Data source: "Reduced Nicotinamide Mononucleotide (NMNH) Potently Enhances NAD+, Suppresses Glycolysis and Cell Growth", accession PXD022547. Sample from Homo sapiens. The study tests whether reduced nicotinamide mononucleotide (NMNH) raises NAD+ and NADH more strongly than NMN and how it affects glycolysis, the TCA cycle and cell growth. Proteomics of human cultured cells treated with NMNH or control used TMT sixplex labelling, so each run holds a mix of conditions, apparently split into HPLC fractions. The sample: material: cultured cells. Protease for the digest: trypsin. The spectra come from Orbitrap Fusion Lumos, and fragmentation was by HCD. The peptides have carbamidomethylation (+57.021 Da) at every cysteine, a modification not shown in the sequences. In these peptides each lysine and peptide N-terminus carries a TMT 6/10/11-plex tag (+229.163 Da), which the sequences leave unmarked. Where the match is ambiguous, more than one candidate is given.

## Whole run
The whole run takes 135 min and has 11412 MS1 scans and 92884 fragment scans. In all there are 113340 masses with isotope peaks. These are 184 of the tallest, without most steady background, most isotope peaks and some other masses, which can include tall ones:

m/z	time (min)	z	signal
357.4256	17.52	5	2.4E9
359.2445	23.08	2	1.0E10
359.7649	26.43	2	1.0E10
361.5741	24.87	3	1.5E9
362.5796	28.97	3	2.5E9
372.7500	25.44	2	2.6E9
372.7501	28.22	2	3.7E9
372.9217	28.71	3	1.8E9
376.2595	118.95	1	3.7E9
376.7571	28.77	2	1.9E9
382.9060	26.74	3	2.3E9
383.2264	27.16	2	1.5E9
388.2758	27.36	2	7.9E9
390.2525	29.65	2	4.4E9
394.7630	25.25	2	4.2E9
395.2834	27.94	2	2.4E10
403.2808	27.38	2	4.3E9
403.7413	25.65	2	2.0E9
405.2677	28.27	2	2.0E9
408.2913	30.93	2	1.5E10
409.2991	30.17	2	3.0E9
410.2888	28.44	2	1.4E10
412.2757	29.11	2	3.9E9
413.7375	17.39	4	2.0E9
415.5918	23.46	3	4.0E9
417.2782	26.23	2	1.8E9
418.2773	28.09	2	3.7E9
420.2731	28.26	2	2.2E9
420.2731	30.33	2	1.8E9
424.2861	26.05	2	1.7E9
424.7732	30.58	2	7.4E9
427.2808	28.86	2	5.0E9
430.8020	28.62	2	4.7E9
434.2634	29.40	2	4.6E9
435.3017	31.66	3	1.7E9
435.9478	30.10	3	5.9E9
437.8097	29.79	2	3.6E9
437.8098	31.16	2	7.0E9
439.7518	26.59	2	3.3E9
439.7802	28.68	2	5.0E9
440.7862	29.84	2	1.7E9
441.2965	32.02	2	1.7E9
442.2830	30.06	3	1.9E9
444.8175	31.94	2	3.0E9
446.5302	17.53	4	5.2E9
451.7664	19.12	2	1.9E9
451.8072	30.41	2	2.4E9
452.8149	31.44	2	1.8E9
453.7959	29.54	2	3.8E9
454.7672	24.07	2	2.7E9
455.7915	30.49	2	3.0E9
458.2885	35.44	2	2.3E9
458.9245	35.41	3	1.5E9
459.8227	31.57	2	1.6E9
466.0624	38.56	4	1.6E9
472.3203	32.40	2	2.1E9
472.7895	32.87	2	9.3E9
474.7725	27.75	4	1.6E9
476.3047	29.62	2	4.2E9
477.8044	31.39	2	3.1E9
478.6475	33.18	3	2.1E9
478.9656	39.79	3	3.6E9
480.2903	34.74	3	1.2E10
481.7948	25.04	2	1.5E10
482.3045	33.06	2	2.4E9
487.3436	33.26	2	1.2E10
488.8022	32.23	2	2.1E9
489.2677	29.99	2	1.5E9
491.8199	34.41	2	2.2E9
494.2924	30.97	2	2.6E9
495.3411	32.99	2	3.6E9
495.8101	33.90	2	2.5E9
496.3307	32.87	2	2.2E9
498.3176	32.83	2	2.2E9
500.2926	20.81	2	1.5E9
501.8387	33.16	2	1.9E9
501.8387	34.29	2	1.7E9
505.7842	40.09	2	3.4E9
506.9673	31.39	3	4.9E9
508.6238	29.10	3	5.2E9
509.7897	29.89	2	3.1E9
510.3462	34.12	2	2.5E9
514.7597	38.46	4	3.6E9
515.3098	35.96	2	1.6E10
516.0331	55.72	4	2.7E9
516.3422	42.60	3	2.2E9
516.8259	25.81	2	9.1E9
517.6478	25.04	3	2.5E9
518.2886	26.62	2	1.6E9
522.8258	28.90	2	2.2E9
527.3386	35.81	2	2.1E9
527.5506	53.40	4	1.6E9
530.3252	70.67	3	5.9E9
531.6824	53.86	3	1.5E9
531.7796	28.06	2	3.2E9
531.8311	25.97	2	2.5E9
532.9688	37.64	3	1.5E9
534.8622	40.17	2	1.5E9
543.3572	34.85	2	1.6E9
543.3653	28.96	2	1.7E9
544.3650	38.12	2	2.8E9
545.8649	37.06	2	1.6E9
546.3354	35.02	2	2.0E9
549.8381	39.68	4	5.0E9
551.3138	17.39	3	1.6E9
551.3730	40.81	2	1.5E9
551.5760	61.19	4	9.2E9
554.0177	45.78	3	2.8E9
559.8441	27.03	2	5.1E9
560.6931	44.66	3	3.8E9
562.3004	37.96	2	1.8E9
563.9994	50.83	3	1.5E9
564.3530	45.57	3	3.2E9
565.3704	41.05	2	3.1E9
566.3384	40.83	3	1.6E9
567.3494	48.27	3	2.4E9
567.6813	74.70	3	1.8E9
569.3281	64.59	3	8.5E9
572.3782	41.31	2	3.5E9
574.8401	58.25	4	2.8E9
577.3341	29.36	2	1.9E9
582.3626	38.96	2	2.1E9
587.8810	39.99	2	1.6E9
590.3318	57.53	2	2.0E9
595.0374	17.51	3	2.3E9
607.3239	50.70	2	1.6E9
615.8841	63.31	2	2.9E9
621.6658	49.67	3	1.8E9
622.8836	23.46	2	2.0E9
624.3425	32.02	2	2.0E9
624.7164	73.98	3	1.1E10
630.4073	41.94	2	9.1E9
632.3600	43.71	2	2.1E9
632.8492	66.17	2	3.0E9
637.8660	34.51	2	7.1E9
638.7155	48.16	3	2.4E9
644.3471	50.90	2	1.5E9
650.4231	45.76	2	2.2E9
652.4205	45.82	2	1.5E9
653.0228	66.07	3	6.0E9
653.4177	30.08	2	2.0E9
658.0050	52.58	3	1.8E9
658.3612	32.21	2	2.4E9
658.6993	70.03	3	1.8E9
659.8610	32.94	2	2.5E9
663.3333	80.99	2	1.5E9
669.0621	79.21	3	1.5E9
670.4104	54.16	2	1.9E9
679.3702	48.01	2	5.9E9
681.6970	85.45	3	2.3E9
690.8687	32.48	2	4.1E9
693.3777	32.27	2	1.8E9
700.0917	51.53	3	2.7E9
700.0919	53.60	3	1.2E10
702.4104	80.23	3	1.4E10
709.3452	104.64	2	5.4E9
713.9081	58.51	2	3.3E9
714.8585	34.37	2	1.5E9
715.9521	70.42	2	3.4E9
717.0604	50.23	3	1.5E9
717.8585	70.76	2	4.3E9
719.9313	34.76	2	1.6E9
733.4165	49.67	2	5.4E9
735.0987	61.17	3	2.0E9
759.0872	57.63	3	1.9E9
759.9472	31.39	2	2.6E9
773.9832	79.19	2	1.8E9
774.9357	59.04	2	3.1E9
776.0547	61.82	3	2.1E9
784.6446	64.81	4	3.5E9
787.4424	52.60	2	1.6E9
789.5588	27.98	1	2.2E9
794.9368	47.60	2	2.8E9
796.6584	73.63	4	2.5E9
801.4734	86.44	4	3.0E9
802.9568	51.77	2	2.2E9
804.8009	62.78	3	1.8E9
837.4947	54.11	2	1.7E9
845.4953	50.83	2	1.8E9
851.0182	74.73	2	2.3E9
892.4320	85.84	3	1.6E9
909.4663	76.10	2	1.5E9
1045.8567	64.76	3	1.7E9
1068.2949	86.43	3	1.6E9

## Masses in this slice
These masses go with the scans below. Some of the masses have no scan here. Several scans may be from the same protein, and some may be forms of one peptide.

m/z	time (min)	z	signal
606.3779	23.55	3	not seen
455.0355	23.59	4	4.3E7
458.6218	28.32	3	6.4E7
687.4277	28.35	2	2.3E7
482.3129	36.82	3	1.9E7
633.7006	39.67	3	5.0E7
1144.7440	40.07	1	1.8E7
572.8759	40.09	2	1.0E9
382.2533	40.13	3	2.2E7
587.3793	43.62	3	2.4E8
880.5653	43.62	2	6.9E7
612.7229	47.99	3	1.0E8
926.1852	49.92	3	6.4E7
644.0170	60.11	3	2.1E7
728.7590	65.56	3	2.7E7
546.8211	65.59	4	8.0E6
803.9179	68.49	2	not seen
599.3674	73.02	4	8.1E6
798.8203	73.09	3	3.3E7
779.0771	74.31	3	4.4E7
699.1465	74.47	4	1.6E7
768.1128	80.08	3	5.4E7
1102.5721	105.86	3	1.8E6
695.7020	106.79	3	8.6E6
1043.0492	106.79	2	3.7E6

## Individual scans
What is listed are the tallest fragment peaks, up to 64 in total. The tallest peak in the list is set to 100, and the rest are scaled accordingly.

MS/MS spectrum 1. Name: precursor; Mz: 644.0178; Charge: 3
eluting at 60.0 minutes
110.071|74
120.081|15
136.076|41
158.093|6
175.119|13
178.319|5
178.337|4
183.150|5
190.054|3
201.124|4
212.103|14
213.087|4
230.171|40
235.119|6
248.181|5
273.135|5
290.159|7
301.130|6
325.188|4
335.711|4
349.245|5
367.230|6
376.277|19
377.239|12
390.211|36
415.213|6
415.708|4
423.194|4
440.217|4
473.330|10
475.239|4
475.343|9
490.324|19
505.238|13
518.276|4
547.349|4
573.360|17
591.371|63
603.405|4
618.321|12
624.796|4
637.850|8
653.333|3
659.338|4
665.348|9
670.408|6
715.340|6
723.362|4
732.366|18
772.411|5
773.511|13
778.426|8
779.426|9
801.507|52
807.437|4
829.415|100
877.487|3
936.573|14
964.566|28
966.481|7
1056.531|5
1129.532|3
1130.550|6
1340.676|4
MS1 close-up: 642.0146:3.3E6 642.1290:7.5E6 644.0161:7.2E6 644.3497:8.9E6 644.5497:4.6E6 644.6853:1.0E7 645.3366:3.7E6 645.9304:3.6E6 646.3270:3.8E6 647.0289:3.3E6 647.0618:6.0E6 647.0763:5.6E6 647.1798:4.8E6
Peak assignments: imm. H (110.071), imm. F (120.081), imm. Y (136.076), y1-NH3 (158.093), y1 (175.119), internal PN (212.103), cleaved tag (230.171), internal HP (235.119), internal YH-CO (273.135), internal YH (301.130), internal PNI (325.188), a1 (349.245), b1 (377.239), y4 (390.211), y8++ (415.213), internal PNID (440.217), b2 (490.324), y5 (505.238), b3-H2O (573.360), b3 (591.371), y6 (618.321), b4-H2O (670.408), y7-NH3 (715.340), y7 (732.366), a5 (773.511), b5 (801.507), y8 (829.415), a6 (936.573), b6 (964.566), y9 (966.481), y10 (1129.532)
Candidate: FLTPIYHPNIDSAGR
Assignment confidence: 99%

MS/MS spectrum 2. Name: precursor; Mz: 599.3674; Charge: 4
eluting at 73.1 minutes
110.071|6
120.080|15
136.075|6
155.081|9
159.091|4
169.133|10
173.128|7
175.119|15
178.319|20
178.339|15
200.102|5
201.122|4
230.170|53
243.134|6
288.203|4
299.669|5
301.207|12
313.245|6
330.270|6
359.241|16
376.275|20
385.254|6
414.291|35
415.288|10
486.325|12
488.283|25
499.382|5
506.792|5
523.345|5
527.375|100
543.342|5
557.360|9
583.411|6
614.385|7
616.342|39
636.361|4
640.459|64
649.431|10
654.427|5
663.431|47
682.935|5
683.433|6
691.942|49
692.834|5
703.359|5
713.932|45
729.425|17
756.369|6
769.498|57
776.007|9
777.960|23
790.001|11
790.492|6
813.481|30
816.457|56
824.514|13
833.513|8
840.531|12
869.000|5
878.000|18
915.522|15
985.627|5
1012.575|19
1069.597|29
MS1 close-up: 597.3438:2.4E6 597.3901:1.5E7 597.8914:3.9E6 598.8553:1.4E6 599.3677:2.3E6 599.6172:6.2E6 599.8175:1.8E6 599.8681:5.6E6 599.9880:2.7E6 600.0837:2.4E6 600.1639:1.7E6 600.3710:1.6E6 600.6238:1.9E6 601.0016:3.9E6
Peak assignments: internal GP (155.081), internal SL-CO (173.128), y1 (175.119), internal AQ (200.102), internal SL (201.122), cleaved tag (230.170), internal LE (243.134), y2 (288.203), y5-H2O++ (299.669), b1 (301.207), y3 (359.241), b2 (414.291), internal KG (415.288), internal QK (486.325), y4 (488.283), a3 (499.382), y9++ (506.792), b3 (527.375), internal QKG (543.342), internal AQK (557.360), internal AQKG (614.385), y5 (616.342), b4 (640.459), b8-H2O++ (654.427), b8++ (663.431), b9-H2O++ (682.935), b9-NH3++ (683.433), b9++ (691.942), y11++ (713.932), y6 (729.425), b5 (769.498), y12++ (777.960), b11++ (790.001), y13++ (813.481), y7 (816.457), b12-H2O++ (824.514), b12++ (833.513), b6 (840.531), y14-H2O++ (869.000), y14++ (878.000), y8 (915.522), y9 (1012.575), y10 (1069.597)
Candidate: ALLLEAQKGPVSLQEAIR
Assignment confidence: 99%

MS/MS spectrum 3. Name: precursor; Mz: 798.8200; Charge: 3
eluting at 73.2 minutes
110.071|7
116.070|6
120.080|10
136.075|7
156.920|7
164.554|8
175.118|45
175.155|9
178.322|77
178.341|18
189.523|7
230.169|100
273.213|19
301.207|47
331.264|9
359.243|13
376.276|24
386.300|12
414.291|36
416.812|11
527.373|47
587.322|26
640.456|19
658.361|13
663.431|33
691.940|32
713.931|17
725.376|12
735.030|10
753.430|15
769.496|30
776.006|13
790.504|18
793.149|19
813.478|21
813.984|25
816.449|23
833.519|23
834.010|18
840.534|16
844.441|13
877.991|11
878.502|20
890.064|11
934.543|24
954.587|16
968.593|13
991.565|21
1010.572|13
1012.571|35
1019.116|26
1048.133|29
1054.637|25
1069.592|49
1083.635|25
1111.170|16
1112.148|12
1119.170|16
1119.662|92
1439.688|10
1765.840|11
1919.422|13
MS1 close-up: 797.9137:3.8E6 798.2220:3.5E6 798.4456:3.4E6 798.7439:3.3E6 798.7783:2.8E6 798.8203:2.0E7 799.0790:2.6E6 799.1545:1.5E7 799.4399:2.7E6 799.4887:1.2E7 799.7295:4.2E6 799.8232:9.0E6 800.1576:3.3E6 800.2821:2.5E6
The same neutral mass as scan 2, in a different charge state and at about the same time. The peaks in common include scan 2's y1, y3, y7, y9, y10, y11++, y13++ and y14++.
Peak assignments: y1 (175.118), cleaved tag (230.169), a1 (273.213), b1 (301.207), y3 (359.243), a2 (386.300), b2 (414.291), b3 (527.373), b4 (640.456), b8++ (663.431), b9++ (691.940), y11++ (713.931), b5 (769.496), precursor-NH3+++ (793.149), y13++ (813.478), y13++ M+1 (813.984), y7 (816.449), b12++ (833.519), b6 (840.534), y14++ (877.991), b13++ (890.064), y15++ (934.543), b7 (968.593), y9 (1012.571), y10 (1069.592)
Candidate: ALLLEAQKGPVSLQEAIR
Assignment confidence: 99%

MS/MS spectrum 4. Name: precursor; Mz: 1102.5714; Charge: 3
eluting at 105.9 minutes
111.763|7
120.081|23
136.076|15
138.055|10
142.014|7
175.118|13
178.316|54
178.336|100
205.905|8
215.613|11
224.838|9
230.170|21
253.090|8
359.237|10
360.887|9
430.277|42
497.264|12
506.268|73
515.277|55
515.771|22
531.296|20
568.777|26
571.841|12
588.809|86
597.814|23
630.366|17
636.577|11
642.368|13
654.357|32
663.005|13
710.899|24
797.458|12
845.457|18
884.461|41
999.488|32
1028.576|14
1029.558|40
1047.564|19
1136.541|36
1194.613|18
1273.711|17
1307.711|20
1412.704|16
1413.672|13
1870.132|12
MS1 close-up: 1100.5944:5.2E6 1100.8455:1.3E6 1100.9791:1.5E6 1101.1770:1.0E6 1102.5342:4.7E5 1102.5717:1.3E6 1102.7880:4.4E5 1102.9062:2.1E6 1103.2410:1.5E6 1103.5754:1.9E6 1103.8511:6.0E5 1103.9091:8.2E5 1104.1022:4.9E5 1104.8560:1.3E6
Peak assignments: imm. F (120.081), imm. Y (136.076), y1 (175.118), cleaved tag (230.170), y3 (359.237), y4 (430.277), b3 (531.296), y10++ (568.777), b4 (630.366), y6 (642.368), b6 (845.457), y8 (884.461), y9 (999.488), b8-H2O (1029.558), b8 (1047.564), y10 (1136.541), b9 (1194.613), b10 (1307.711), y12 (1412.704)
Candidate: SVDVTNTTFLLMAASIYLHDQNPDAALR
Assignment confidence: 99%

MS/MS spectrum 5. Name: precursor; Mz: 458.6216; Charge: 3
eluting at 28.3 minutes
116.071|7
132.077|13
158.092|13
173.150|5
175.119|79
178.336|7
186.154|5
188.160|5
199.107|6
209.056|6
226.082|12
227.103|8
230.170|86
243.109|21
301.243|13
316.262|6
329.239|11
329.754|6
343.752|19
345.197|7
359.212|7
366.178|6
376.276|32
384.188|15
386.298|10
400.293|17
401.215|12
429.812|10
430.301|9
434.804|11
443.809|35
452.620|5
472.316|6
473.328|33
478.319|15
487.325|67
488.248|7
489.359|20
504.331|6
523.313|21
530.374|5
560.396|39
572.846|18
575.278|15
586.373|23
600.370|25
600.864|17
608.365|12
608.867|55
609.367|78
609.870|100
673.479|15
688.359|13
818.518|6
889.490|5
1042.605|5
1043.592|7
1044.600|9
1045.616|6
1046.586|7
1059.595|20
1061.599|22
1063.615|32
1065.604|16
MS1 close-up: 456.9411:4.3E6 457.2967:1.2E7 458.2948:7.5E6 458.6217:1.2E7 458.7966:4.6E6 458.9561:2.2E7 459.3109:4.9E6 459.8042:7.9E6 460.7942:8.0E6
Peak assignments: y1-NH3 (158.092), y1 (175.119), cleaved tag (230.170), a1 (301.243), b1 (329.239), b2++ (343.752), y3-NH3 (384.188), b3++ (400.293), y3 (401.215), b4-H2O++ (434.804), b4++ (443.809), precursor-H2O+++ (452.620), b5-H2O++ (478.319), b5++ (487.325), y4 (488.248), y7++ (523.313), y5 (575.278), b7++ (600.370), y6 (688.359), y7 (1045.616)
Candidate: VKLSSPER
Assignment confidence: 99%

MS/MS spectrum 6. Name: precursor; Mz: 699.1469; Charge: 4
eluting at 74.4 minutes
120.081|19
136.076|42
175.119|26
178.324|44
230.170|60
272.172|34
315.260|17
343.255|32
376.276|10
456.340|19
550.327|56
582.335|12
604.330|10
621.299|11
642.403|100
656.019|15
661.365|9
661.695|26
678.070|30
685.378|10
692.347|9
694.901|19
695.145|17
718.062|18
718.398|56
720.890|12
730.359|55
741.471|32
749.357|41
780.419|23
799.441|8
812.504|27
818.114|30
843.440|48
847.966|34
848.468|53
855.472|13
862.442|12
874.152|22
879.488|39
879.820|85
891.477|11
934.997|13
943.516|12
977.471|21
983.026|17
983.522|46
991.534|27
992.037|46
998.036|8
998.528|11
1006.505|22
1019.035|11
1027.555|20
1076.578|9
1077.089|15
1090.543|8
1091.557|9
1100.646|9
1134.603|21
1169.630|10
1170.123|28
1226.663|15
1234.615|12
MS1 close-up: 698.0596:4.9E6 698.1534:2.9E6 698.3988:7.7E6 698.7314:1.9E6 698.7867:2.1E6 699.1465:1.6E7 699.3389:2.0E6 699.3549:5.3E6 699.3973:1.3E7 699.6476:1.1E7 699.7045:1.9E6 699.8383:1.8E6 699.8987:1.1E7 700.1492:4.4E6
Peak assignments: imm. F (120.081), imm. Y (136.076), y1 (175.119), cleaved tag (230.170), a1 (315.260), b1 (343.255), b2 (456.340), y7++ (550.327), b4 (642.403), y15+++ (661.365), precursor-NH3++++ (694.901), y17+++ (718.062), b5 (741.471), b6 (812.504), b14++ (847.966), b14++ M+1 (848.468), y12-NH3++ (855.472), y15-NH3++ (983.026), y15++ (991.534), y15++ M+1 (992.037), y17++ (1076.578), y17++ M+1 (1077.089), y19++ (1169.630)
Candidate: LIADVAPSAIRENDIKSYFGR
Assignment confidence: 90%

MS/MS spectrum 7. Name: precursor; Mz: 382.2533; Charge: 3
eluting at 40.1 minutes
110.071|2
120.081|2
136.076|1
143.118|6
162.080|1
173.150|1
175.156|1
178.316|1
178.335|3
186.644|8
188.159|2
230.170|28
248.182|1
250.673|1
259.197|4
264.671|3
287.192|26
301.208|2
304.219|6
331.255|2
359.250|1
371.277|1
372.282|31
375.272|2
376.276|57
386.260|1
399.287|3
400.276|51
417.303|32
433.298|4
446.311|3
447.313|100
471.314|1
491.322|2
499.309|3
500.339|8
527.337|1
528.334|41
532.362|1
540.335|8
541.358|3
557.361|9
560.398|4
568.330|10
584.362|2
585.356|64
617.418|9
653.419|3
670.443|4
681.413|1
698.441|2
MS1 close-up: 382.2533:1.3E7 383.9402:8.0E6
Peak assignments: cleaved tag (230.170), a1 (259.197), b1 (287.192), y1-NH3 (359.250), a2 (372.282), y1 (376.276), b2 (400.276), y2 (447.313), a3 (500.339), b3 (528.334), a4 (557.361), y3 (560.398), b4-NH3 (568.330), b4 (585.356), y4 (617.418), a5 (670.443), b5-NH3 (681.413), b5 (698.441)
Candidate: GIQGLAK
Assignment confidence: 99%

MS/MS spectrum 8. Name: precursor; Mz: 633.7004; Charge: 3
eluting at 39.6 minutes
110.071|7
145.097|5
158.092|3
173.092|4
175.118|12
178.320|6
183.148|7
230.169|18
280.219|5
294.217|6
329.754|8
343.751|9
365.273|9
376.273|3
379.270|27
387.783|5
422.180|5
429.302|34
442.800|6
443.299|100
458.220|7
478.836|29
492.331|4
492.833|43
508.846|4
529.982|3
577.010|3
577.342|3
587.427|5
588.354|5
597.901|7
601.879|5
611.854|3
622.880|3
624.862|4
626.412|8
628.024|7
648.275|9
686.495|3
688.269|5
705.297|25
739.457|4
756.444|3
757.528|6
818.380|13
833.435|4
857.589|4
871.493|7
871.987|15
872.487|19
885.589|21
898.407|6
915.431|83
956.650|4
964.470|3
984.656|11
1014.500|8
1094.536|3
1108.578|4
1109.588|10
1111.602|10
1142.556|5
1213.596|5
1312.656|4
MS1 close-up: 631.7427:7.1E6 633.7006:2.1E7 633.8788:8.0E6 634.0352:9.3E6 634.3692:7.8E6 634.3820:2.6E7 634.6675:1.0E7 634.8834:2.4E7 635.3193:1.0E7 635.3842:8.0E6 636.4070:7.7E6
Peak assignments: y1-NH3 (158.092), y1 (175.118), cleaved tag (230.169), b1++ (294.217), b2++ (343.751), b3++ (379.270), y3 (422.180), b4++ (443.299), y8++ (458.220), b5++ (492.833), b1 (587.427), b7++ (597.901), b8++ (626.412), precursor-NH3+++ (628.024), y5 (648.275), b2 (686.495), y6-NH3 (688.269), y6 (705.297), b10++ (739.457), b3 (757.528), y7 (818.380), a4 (857.589), b4 (885.589), y8-NH3 (898.407), y8 (915.431), b5 (984.656), y9 (1014.500), y10 (1142.556), y11 (1213.596), y12 (1312.656)
Candidate: KVAQVPLGPECSR
Assignment confidence: 99%

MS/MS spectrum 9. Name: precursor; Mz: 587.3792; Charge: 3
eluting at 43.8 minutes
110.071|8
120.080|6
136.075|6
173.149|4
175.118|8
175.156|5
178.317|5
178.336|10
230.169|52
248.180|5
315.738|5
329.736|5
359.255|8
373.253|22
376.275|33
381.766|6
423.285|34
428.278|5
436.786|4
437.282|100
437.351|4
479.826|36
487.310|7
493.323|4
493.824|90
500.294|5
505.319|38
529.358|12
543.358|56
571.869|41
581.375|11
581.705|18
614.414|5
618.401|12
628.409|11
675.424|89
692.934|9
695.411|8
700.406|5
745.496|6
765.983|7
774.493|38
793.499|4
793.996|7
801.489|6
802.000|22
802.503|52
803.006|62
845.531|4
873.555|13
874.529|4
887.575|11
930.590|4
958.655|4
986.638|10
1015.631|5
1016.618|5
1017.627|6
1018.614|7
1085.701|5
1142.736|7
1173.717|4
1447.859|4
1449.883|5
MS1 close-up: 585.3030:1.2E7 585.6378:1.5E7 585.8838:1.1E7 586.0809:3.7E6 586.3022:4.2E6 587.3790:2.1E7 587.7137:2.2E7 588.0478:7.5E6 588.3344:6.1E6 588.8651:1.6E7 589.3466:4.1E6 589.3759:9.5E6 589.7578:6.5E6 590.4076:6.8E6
Peak assignments: cleaved tag (230.169), b2++ (329.736), b3++ (373.253), y1 (376.275), b4-H2O++ (428.278), b4++ (437.282), y2-H2O (487.310), b5++ (493.824), y2 (505.319), b6++ (543.358), b7++ (571.869), precursor-H2O+++ (581.375), precursor-NH3+++ (581.705), y3 (618.401), b8++ (628.409), y4 (675.424), b9++ (692.934), b3 (745.496), y5 (774.493), b4 (873.555), y6 (887.575), b5 (986.638), y7 (1015.631), b6 (1085.701), b7 (1142.736)
Candidate: KASQLVGIEK
Assignment confidence: 99%

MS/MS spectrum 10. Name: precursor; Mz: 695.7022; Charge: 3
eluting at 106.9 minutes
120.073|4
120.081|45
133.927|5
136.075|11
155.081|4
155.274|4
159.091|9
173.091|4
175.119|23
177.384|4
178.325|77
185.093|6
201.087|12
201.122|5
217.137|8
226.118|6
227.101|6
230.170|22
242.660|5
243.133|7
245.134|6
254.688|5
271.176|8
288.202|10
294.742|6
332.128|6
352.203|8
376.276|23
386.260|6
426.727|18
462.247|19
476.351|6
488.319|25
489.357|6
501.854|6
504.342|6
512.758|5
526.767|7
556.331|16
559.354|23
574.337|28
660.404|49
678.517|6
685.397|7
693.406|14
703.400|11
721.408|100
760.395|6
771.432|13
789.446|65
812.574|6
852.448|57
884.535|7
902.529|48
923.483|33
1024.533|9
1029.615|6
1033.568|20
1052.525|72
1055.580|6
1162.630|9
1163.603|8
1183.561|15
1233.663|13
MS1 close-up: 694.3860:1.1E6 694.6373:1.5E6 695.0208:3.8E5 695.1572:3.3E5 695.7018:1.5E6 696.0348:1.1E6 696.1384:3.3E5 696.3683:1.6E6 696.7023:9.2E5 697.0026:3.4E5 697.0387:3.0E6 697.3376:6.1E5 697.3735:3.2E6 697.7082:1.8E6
Peak assignments: imm. F (120.081), internal TA-H2O (155.081), internal TA (173.091), y1 (175.119), internal AE (201.087), internal SI (201.122), internal ML-CO (217.137), cleaved tag (230.170), internal LE (243.133), internal ML (245.134), y2-NH3 (271.176), y2 (288.202), internal MAE (332.128), b2 (386.260), y4 (488.319), b4-H2O (556.331), y5 (559.354), b4 (574.337), y6 (660.404), b5-H2O (703.400), b5 (721.408), y7-H2O (771.432), y7 (789.446), b6 (852.448), y8 (902.529), b7 (923.483), a8 (1024.533), y9 (1033.568), b8 (1052.525), b9 (1183.561)
Candidate: GVSTFMAEMLETASILR
Assignment confidence: 99%

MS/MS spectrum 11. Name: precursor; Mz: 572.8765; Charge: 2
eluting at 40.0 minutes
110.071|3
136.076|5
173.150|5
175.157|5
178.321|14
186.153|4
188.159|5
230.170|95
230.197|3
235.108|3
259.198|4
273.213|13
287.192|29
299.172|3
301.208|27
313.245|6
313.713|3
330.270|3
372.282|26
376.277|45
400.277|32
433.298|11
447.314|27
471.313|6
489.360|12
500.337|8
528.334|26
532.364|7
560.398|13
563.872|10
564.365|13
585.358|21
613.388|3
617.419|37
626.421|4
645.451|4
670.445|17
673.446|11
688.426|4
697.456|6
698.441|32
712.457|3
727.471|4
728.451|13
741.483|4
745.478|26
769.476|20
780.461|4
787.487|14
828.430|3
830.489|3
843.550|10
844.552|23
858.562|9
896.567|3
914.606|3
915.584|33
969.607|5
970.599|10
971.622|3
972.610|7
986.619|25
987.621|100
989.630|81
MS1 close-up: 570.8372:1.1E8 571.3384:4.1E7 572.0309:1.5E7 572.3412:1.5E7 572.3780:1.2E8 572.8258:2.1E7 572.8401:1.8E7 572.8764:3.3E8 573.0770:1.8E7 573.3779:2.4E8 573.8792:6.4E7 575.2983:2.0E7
The same neutral mass as scan 7, in a different charge state and at about the same time. The peaks in common include that scan's b2, b3, b4, b5, y1, y2, y3 and y4.
Peak assignments: cleaved tag (230.170), a1 (259.198), b1 (287.192), internal IQG (299.172), a2 (372.282), y1 (376.277), b2 (400.277), y2 (447.314), a3 (500.337), b3 (528.334), y3 (560.398), precursor-H2O++ (563.872), precursor-NH3++ (564.365), b4 (585.358), y4 (617.419), a5 (670.445), b5 (698.441), y5-NH3 (728.451), a6 (741.483), y5 (745.478), b6 (769.476), y6 (858.562)
Candidate: GIQGLAK
Assignment confidence: 99%

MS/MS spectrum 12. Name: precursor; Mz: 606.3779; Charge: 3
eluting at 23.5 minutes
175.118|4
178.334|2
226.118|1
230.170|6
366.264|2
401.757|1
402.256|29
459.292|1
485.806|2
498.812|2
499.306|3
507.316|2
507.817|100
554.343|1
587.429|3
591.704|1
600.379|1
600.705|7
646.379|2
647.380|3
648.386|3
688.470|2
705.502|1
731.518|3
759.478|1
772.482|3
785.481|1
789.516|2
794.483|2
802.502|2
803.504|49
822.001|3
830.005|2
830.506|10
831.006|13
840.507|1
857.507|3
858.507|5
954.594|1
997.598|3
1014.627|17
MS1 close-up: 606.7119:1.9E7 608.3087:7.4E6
Peak assignments: y1 (175.118), internal PQ (226.118), cleaved tag (230.170), b3++ (402.256), y6++ (459.292), y7-H2O++ (498.812), y7-NH3++ (499.306), y7++ (507.817), b1 (587.429), precursor-H2O+++ (600.379), precursor-NH3+++ (600.705), b2 (688.470), b8++ (772.482), y5 (789.516), b3 (803.504), y7-NH3 (997.598), y7 (1014.627)
Candidate: KTDPQTGKVR
Assignment confidence: 99%

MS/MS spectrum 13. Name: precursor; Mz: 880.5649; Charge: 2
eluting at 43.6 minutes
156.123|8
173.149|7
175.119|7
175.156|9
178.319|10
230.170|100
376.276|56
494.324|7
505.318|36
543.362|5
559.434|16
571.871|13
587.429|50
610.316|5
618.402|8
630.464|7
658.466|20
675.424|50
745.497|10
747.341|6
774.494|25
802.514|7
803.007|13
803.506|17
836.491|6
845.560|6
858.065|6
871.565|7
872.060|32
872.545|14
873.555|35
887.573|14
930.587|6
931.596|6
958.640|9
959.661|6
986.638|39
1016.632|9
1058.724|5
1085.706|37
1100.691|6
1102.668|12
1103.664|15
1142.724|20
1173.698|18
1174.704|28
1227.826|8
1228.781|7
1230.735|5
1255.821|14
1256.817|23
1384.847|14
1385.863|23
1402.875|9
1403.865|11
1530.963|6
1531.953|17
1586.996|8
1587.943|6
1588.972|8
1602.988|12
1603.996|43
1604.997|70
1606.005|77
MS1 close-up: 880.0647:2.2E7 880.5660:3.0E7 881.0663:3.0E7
The same neutral mass as scan 9, at another charge and at about the same time. The peaks in common include that scan's b7, b7++, y1, y2, y3, y4, y5 and y6.
Peak assignments: cleaved tag (230.170), y1 (376.276), y2 (505.318), b6++ (543.362), a1 (559.434), b7++ (571.871), b1 (587.429), y3 (618.402), a2 (630.464), b2 (658.466), y4 (675.424), b3 (745.497), y5 (774.494), a4 (845.560), precursor-H2O++ (871.565), precursor-NH3++ (872.060), b4 (873.555), y6 (887.573), a5 (958.640), b5 (986.638), b6 (1085.706), y8 (1102.668), y8 M+1 (1103.664), b7 (1142.724), y9 (1173.698), a8 (1227.826), b8 (1255.821), b9 (1384.847)
Candidate: KASQLVGIEK
Assignment confidence: 99%

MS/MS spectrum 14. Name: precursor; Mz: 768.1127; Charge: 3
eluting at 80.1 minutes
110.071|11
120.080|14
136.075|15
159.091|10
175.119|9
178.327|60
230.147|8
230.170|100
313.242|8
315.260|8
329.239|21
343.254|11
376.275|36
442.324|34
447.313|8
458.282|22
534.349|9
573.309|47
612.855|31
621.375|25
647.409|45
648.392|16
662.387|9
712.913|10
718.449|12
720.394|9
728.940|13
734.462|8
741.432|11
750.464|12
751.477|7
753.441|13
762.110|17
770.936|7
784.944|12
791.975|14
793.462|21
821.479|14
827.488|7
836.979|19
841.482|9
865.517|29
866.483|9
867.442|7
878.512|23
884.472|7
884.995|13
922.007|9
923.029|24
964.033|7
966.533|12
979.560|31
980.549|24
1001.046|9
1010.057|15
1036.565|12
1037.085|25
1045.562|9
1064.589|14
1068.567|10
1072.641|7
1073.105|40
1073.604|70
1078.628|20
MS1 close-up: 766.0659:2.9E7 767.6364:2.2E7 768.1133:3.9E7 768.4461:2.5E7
Peak assignments: imm. F (120.080), cleaved tag (230.170), a1 (315.260), b1 (343.254), y1 (376.275), y2 (447.313), b2 (458.282), y3 (534.349), b3 (573.309), b6++ (612.855), y4 (621.375), b7++ (662.387), b8++ (712.913), y10++ (718.449), y5 (734.462), b9++ (741.432), precursor-H2O+++ (762.110), b10++ (784.944), y11++ (791.975), b11++ (841.482), y12++ (865.517), b5 (867.442), y7 (878.512), b12++ (884.995), y13++ (923.029), b14++ (964.033), y8 (979.560), y14++ (980.549), y9 (1078.628)
Candidate: LDDFFKVTGSLSSAK
Assignment confidence: 99%

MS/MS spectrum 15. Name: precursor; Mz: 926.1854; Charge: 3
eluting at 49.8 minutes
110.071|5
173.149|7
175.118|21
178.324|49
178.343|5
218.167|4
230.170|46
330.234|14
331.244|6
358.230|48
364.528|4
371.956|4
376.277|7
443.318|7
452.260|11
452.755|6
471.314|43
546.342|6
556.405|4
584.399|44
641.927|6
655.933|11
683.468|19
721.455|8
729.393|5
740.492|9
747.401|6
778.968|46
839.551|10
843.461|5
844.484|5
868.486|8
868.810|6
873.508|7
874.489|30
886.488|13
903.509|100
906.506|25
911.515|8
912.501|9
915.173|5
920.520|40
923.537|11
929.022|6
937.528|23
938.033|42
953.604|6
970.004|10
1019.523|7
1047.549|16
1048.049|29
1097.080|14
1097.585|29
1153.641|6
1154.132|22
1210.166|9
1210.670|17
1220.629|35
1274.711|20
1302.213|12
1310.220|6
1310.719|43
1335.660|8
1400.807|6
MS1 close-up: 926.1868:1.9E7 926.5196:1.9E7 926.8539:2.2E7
Peak assignments: none
Candidate: no reliable match

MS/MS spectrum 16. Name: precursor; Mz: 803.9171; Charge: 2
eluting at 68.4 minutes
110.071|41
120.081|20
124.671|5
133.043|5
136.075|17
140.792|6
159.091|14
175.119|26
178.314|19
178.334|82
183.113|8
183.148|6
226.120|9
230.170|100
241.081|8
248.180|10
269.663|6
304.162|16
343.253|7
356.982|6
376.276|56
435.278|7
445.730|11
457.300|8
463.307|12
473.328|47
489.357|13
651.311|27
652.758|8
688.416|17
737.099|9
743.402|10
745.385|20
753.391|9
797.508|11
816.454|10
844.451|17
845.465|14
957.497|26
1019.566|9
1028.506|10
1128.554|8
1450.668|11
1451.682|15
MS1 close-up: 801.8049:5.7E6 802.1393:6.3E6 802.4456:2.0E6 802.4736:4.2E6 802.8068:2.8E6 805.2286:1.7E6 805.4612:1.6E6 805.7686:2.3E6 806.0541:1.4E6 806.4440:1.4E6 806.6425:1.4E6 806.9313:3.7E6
Peak assignments: none
Candidate: no reliable match

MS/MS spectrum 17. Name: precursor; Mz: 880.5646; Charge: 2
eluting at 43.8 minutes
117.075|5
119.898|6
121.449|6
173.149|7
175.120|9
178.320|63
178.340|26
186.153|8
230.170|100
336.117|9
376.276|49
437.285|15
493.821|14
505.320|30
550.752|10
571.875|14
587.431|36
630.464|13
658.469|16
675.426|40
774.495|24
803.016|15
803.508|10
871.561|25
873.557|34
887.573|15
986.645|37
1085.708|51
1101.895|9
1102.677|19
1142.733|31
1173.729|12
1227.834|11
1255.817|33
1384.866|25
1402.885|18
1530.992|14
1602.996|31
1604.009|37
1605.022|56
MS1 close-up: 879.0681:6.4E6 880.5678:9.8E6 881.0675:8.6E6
The same precursor as scan 13 and at about the same time. The peaks in common include that scan's b8, b9, y1, y2, y4, y5, y6 and y8.
Peak assignments: cleaved tag (230.170), y1 (376.276), b5++ (493.821), y2 (505.320), b7++ (571.875), b1 (587.431), a2 (630.464), b2 (658.469), y4 (675.426), y5 (774.495), precursor-H2O++ (871.561), b4 (873.557), y6 (887.573), b5 (986.645), b6 (1085.708), y8 (1102.677), b7 (1142.733), b8 (1255.817), b9 (1384.866)
Candidate: KASQLVGIEK
Assignment confidence: 99%

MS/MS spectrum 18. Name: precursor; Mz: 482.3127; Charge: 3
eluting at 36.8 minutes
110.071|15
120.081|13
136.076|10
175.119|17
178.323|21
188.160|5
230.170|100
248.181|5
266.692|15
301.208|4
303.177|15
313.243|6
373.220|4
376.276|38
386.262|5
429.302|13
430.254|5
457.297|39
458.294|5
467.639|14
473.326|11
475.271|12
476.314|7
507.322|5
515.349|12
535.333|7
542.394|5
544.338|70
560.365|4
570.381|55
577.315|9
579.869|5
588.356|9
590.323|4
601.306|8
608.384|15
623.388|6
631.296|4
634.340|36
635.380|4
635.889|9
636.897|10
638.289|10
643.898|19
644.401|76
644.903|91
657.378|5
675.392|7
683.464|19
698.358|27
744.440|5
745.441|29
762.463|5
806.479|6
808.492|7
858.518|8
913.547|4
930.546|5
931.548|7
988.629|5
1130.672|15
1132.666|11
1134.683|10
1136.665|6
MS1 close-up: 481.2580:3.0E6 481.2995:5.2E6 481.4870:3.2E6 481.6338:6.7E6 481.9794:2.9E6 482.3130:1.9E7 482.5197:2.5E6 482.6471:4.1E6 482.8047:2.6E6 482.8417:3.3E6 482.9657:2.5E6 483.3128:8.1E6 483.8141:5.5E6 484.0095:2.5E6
Peak assignments: cleaved tag (230.170), y2++ (266.692), y4-NH3++ (373.220), y1 (376.276), a3 (429.302), b3 (457.297), precursor-H2O+++ (476.314), y2-NH3 (515.349), b8++ (535.333), b4 (570.381), y8++ (579.869), y3-NH3 (644.401), b5 (683.464), y4-NH3 (745.441), y4 (762.463), y5-NH3 (858.518), b7 (913.547), y6 (988.629)
Candidate: GGILITERK
Assignment confidence: 99%

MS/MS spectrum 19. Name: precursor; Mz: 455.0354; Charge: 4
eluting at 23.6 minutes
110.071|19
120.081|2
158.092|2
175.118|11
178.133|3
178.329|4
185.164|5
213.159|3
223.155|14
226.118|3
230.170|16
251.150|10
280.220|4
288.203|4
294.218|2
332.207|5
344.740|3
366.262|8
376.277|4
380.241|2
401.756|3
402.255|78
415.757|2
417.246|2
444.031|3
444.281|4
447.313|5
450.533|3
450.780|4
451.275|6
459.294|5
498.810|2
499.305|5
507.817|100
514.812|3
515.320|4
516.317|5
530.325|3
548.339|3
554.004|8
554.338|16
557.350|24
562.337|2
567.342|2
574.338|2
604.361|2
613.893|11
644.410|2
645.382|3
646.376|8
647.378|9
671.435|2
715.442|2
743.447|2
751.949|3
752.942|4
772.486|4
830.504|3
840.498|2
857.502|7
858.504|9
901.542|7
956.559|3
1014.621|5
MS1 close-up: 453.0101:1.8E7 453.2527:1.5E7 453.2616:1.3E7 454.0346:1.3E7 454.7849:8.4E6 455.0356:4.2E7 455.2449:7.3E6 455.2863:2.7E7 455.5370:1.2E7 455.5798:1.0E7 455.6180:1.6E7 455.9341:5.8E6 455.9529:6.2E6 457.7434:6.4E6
Same neutral mass as scan 12, at another charge and at about the same time. Shared peaks include scan 12's b3++, b8++, y1, y6++, y7 and y7++.
Peak assignments: y1-NH3 (158.092), y1 (175.118), internal PQ (226.118), cleaved tag (230.170), b1++ (294.218), b2++ (344.740), b3++ (402.255), precursor-H2O++++ (450.533), b4++ (450.780), y6++ (459.294), y7-H2O++ (498.810), y7-NH3++ (499.305), y7++ (507.817), b5++ (514.812), b8+++ (515.320), b9+++ (548.339), y4-NH3 (671.435), b8++ (772.486), y7 (1014.621)
Candidate: KTDPQTGKVR
Assignment confidence: 99%

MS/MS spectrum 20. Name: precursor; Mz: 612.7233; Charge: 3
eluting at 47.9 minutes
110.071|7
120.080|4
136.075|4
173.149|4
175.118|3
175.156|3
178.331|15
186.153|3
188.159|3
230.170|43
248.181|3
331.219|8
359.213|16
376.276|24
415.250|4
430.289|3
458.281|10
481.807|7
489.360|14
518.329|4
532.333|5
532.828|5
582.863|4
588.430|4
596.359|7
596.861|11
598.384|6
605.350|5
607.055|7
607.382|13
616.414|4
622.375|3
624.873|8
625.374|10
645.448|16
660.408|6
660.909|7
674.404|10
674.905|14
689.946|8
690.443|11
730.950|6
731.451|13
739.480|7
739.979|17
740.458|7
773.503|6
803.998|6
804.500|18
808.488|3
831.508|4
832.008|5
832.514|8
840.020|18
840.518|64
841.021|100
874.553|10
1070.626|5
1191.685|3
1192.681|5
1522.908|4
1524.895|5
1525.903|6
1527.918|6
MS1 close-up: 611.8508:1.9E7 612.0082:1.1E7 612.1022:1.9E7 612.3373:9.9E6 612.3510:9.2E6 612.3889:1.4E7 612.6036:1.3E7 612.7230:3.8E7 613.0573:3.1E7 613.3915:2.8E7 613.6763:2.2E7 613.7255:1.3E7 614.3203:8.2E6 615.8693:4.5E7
Peak assignments: imm. F (120.080), cleaved tag (230.170), a1 (331.219), b1 (359.213), y1 (376.276), a2 (430.289), b2 (458.281), b4++ (481.807), y2 (489.360), b5++ (532.333), y3 (588.430), b6++ (596.359), b3 (605.350), precursor-NH3+++ (607.055), y7++ (616.414), b7++ (624.873), b7++ M+1 (625.374), y4 (645.448), b8++ (674.404), b8++ M+1 (674.905), y8++ (689.946), y8++ M+1 (690.443), b9++ (730.950), y9++ (739.480), y5 (773.503), y6 (874.553)
Candidate: EVFKTQGVIK
Assignment confidence: 99%

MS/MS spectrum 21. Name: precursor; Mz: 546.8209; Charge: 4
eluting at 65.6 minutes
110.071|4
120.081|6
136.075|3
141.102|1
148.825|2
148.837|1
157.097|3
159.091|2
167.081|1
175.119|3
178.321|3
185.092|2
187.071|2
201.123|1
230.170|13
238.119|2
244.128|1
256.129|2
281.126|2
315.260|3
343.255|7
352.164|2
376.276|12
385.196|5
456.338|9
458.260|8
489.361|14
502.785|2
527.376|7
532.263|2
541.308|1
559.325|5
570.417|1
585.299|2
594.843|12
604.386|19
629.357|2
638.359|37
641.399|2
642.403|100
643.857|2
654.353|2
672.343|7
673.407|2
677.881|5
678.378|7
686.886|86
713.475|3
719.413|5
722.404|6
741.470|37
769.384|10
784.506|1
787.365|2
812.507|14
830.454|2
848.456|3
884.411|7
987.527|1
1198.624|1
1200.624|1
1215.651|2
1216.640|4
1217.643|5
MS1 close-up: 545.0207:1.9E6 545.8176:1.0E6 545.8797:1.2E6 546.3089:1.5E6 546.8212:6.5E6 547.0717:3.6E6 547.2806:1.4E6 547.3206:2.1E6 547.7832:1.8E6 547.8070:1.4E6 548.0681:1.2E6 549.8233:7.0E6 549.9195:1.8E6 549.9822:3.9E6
Compared with scan 6, the neutral mass is about 609.30 Da lighter. Shared peaks include scan 6's b1, b2, b4, b5 and b6. Moved by the same mass, divided by the ion's charge: that scan's y15++ to 686.886 (y10++ here), y15+++ to 458.260 (y10+++ here).
Peak assignments: internal PS-CO (157.097), internal PS-H2O (167.081), internal PS (185.092), internal AD (187.071), cleaved tag (230.170), internal APS-H2O (238.119), internal APS (256.129), a1 (315.260), b1 (343.255), y1 (376.276), b2 (456.338), y10+++ (458.260), y2 (489.361), y6++ (502.785), b3 (527.376), y7++ (559.325), y8++ (594.843), y3 (604.386), y9-H2O++ (629.357), y9++ (638.359), b4 (642.403), internal PSAIRE (654.353), y10-H2O++ (677.881), y10-NH3++ (678.378), y10++ (686.886), a5 (713.475), y4 (719.413), y11++ (722.404), b5 (741.470), b6 (812.507), y5-H2O (830.454), y5 (848.456), y6-NH3 (987.527)
Candidate: LIADVAPSAIREN(deam)DIK
Assignment confidence: 99%

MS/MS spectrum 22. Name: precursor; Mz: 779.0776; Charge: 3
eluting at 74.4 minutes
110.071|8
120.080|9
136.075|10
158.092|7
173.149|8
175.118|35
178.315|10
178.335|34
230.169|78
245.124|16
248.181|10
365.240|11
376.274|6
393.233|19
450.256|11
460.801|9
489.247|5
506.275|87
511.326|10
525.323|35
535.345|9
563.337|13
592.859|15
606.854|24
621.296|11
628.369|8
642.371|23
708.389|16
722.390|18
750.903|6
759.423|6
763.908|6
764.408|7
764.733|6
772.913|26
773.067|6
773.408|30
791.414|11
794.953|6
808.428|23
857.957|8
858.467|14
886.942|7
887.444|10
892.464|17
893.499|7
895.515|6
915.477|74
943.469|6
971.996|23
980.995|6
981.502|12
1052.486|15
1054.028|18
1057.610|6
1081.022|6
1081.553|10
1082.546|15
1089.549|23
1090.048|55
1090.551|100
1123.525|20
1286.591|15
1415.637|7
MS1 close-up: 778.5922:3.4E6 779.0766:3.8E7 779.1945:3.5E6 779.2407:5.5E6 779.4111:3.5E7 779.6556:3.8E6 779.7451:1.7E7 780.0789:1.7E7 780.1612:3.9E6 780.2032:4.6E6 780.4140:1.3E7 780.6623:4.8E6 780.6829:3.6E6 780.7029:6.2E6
Peak assignments: imm. Y (136.075), y1-NH3 (158.092), y1 (175.118), cleaved tag (230.169), y2-NH3 (245.124), a1 (365.240), b1 (393.233), b2 (450.256), b4++ (460.801), y4-NH3 (489.247), y4 (506.275), b5++ (525.323), a3 (535.345), b3 (563.337), b6++ (606.854), y5 (621.296), b7++ (642.371), b8++ (722.390), b9-H2O++ (763.908), b9-NH3++ (764.408), b9++ (772.913), precursor-H2O+++ (773.067), precursor-NH3+++ (773.408), y7 (791.414), b10++ (808.428), b11++ (857.957), y13++ (886.942), y13++ M+1 (887.444), y8 (892.464), b12++ (915.477), y15++ (971.996), b13++ (980.995), b13++ M+1 (981.502), y9 (1052.486), y10 (1123.525), y11 (1286.591), y12 (1415.637)
Candidate: YGIKEYACTAVDMISR
Assignment confidence: 99%

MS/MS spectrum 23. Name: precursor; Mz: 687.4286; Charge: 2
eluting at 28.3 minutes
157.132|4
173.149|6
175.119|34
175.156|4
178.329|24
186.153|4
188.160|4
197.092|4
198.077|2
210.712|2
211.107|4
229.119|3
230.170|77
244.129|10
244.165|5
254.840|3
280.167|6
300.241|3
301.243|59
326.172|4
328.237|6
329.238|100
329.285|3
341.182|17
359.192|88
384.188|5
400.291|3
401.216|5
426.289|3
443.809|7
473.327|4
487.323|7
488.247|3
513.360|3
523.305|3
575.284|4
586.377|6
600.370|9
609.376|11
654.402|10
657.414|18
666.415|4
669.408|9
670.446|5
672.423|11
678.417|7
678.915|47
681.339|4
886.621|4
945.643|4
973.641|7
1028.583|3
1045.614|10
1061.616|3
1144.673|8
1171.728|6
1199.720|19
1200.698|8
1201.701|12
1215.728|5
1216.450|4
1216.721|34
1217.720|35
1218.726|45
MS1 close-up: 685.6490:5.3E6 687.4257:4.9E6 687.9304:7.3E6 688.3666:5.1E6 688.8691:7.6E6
The same neutral mass as scan 5, in a different charge state and at about the same time. The peaks in common include that scan's b5++, b7++, y1, y3, y4, y5, y7 and y7++.
Peak assignments: y1 (175.119), cleaved tag (230.170), a1 (301.243), b1 (329.238), y3-NH3 (384.188), y3 (401.216), b4++ (443.809), b5++ (487.323), y4 (488.247), y7++ (523.305), y5 (575.284), b7++ (600.370), precursor-H2O++ (678.417), precursor-NH3++ (678.915), b4 (886.621), a5 (945.643), b5 (973.641), y7-NH3 (1028.583), y7 (1045.614), b7 (1199.720)
Candidate: VKLSSPER
Assignment confidence: 98%

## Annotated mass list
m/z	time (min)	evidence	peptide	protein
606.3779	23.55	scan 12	KTDPQTGKVR	GPD2
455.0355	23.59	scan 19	KTDPQTGKVR	GPD2
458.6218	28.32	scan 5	VKLSSPER	COPE
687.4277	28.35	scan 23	VKLSSPER	COPE
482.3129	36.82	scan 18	GGILITERK	MSH2
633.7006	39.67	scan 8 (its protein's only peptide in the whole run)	KVAQVPLGPECSR	GPC1 (rests on one peptide)
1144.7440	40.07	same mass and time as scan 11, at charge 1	GIQGLAK	FEN1
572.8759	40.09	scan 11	GIQGLAK	FEN1
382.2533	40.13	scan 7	GIQGLAK	FEN1
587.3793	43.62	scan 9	KASQLVGIEK	UBE2T
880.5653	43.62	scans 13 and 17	KASQLVGIEK	UBE2T
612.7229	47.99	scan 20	EVFKTQGVIK	MSH2
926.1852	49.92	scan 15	unassigned	-
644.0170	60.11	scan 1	FLTPIYHPNIDSAGR	UBE2T
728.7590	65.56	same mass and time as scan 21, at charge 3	LIADVAPSAIREN(deam)DIK	FEN1
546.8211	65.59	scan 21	LIADVAPSAIREN(deam)DIK	FEN1
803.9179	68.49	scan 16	unassigned	-
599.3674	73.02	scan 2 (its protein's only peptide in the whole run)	ALLLEAQKGPVSLQEAIR	CCDC51 (rests on one peptide)
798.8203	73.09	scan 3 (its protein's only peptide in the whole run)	ALLLEAQKGPVSLQEAIR	CCDC51 (rests on one peptide)
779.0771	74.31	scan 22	YGIKEYACTAVDMISR	GPD2
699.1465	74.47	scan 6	LIADVAPSAIRENDIKSYFGR	FEN1
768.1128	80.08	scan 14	LDDFFKVTGSLSSAK	FEN1
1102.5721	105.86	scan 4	SVDVTNTTFLLMAASIYLHDQNPDAALR	COPE
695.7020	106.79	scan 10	GVSTFMAEMLETASILR	MSH2
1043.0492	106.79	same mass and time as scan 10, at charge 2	GVSTFMAEMLETASILR	MSH2

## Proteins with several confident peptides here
- Scans 1, 9, 13 and 17: 2 peptides of Ubiquitin-conjugating enzyme E2 T (UBE2T, Q9NPD8). These scans cover residues 70-84 and 182-191 of its 197 residues.
- Scans 4, 5 and 23: 2 peptides of Coatomer subunit epsilon (COPE, O14579). These scans cover residues 41-48 and 111-138 of its 308 residues.
- Scans 6, 7, 11, 14 and 21: 4 peptides of Flap endonuclease 1 (FEN1, P39748). These scans cover residues 2-29 and 340-354 of its 380 residues.
- Scans 10, 18 and 20: 3 peptides of DNA mismatch repair protein Msh2 (MSH2, P43246). These scans cover residues 56-65, 220-228 and 721-737 of its 934 residues.
- Scans 12, 19 and 22: 2 peptides of Glycerol-3-phosphate dehydrogenase, mitochondrial (GPD2, P43304). These scans cover residues 255-264 and 539-554 of its 727 residues.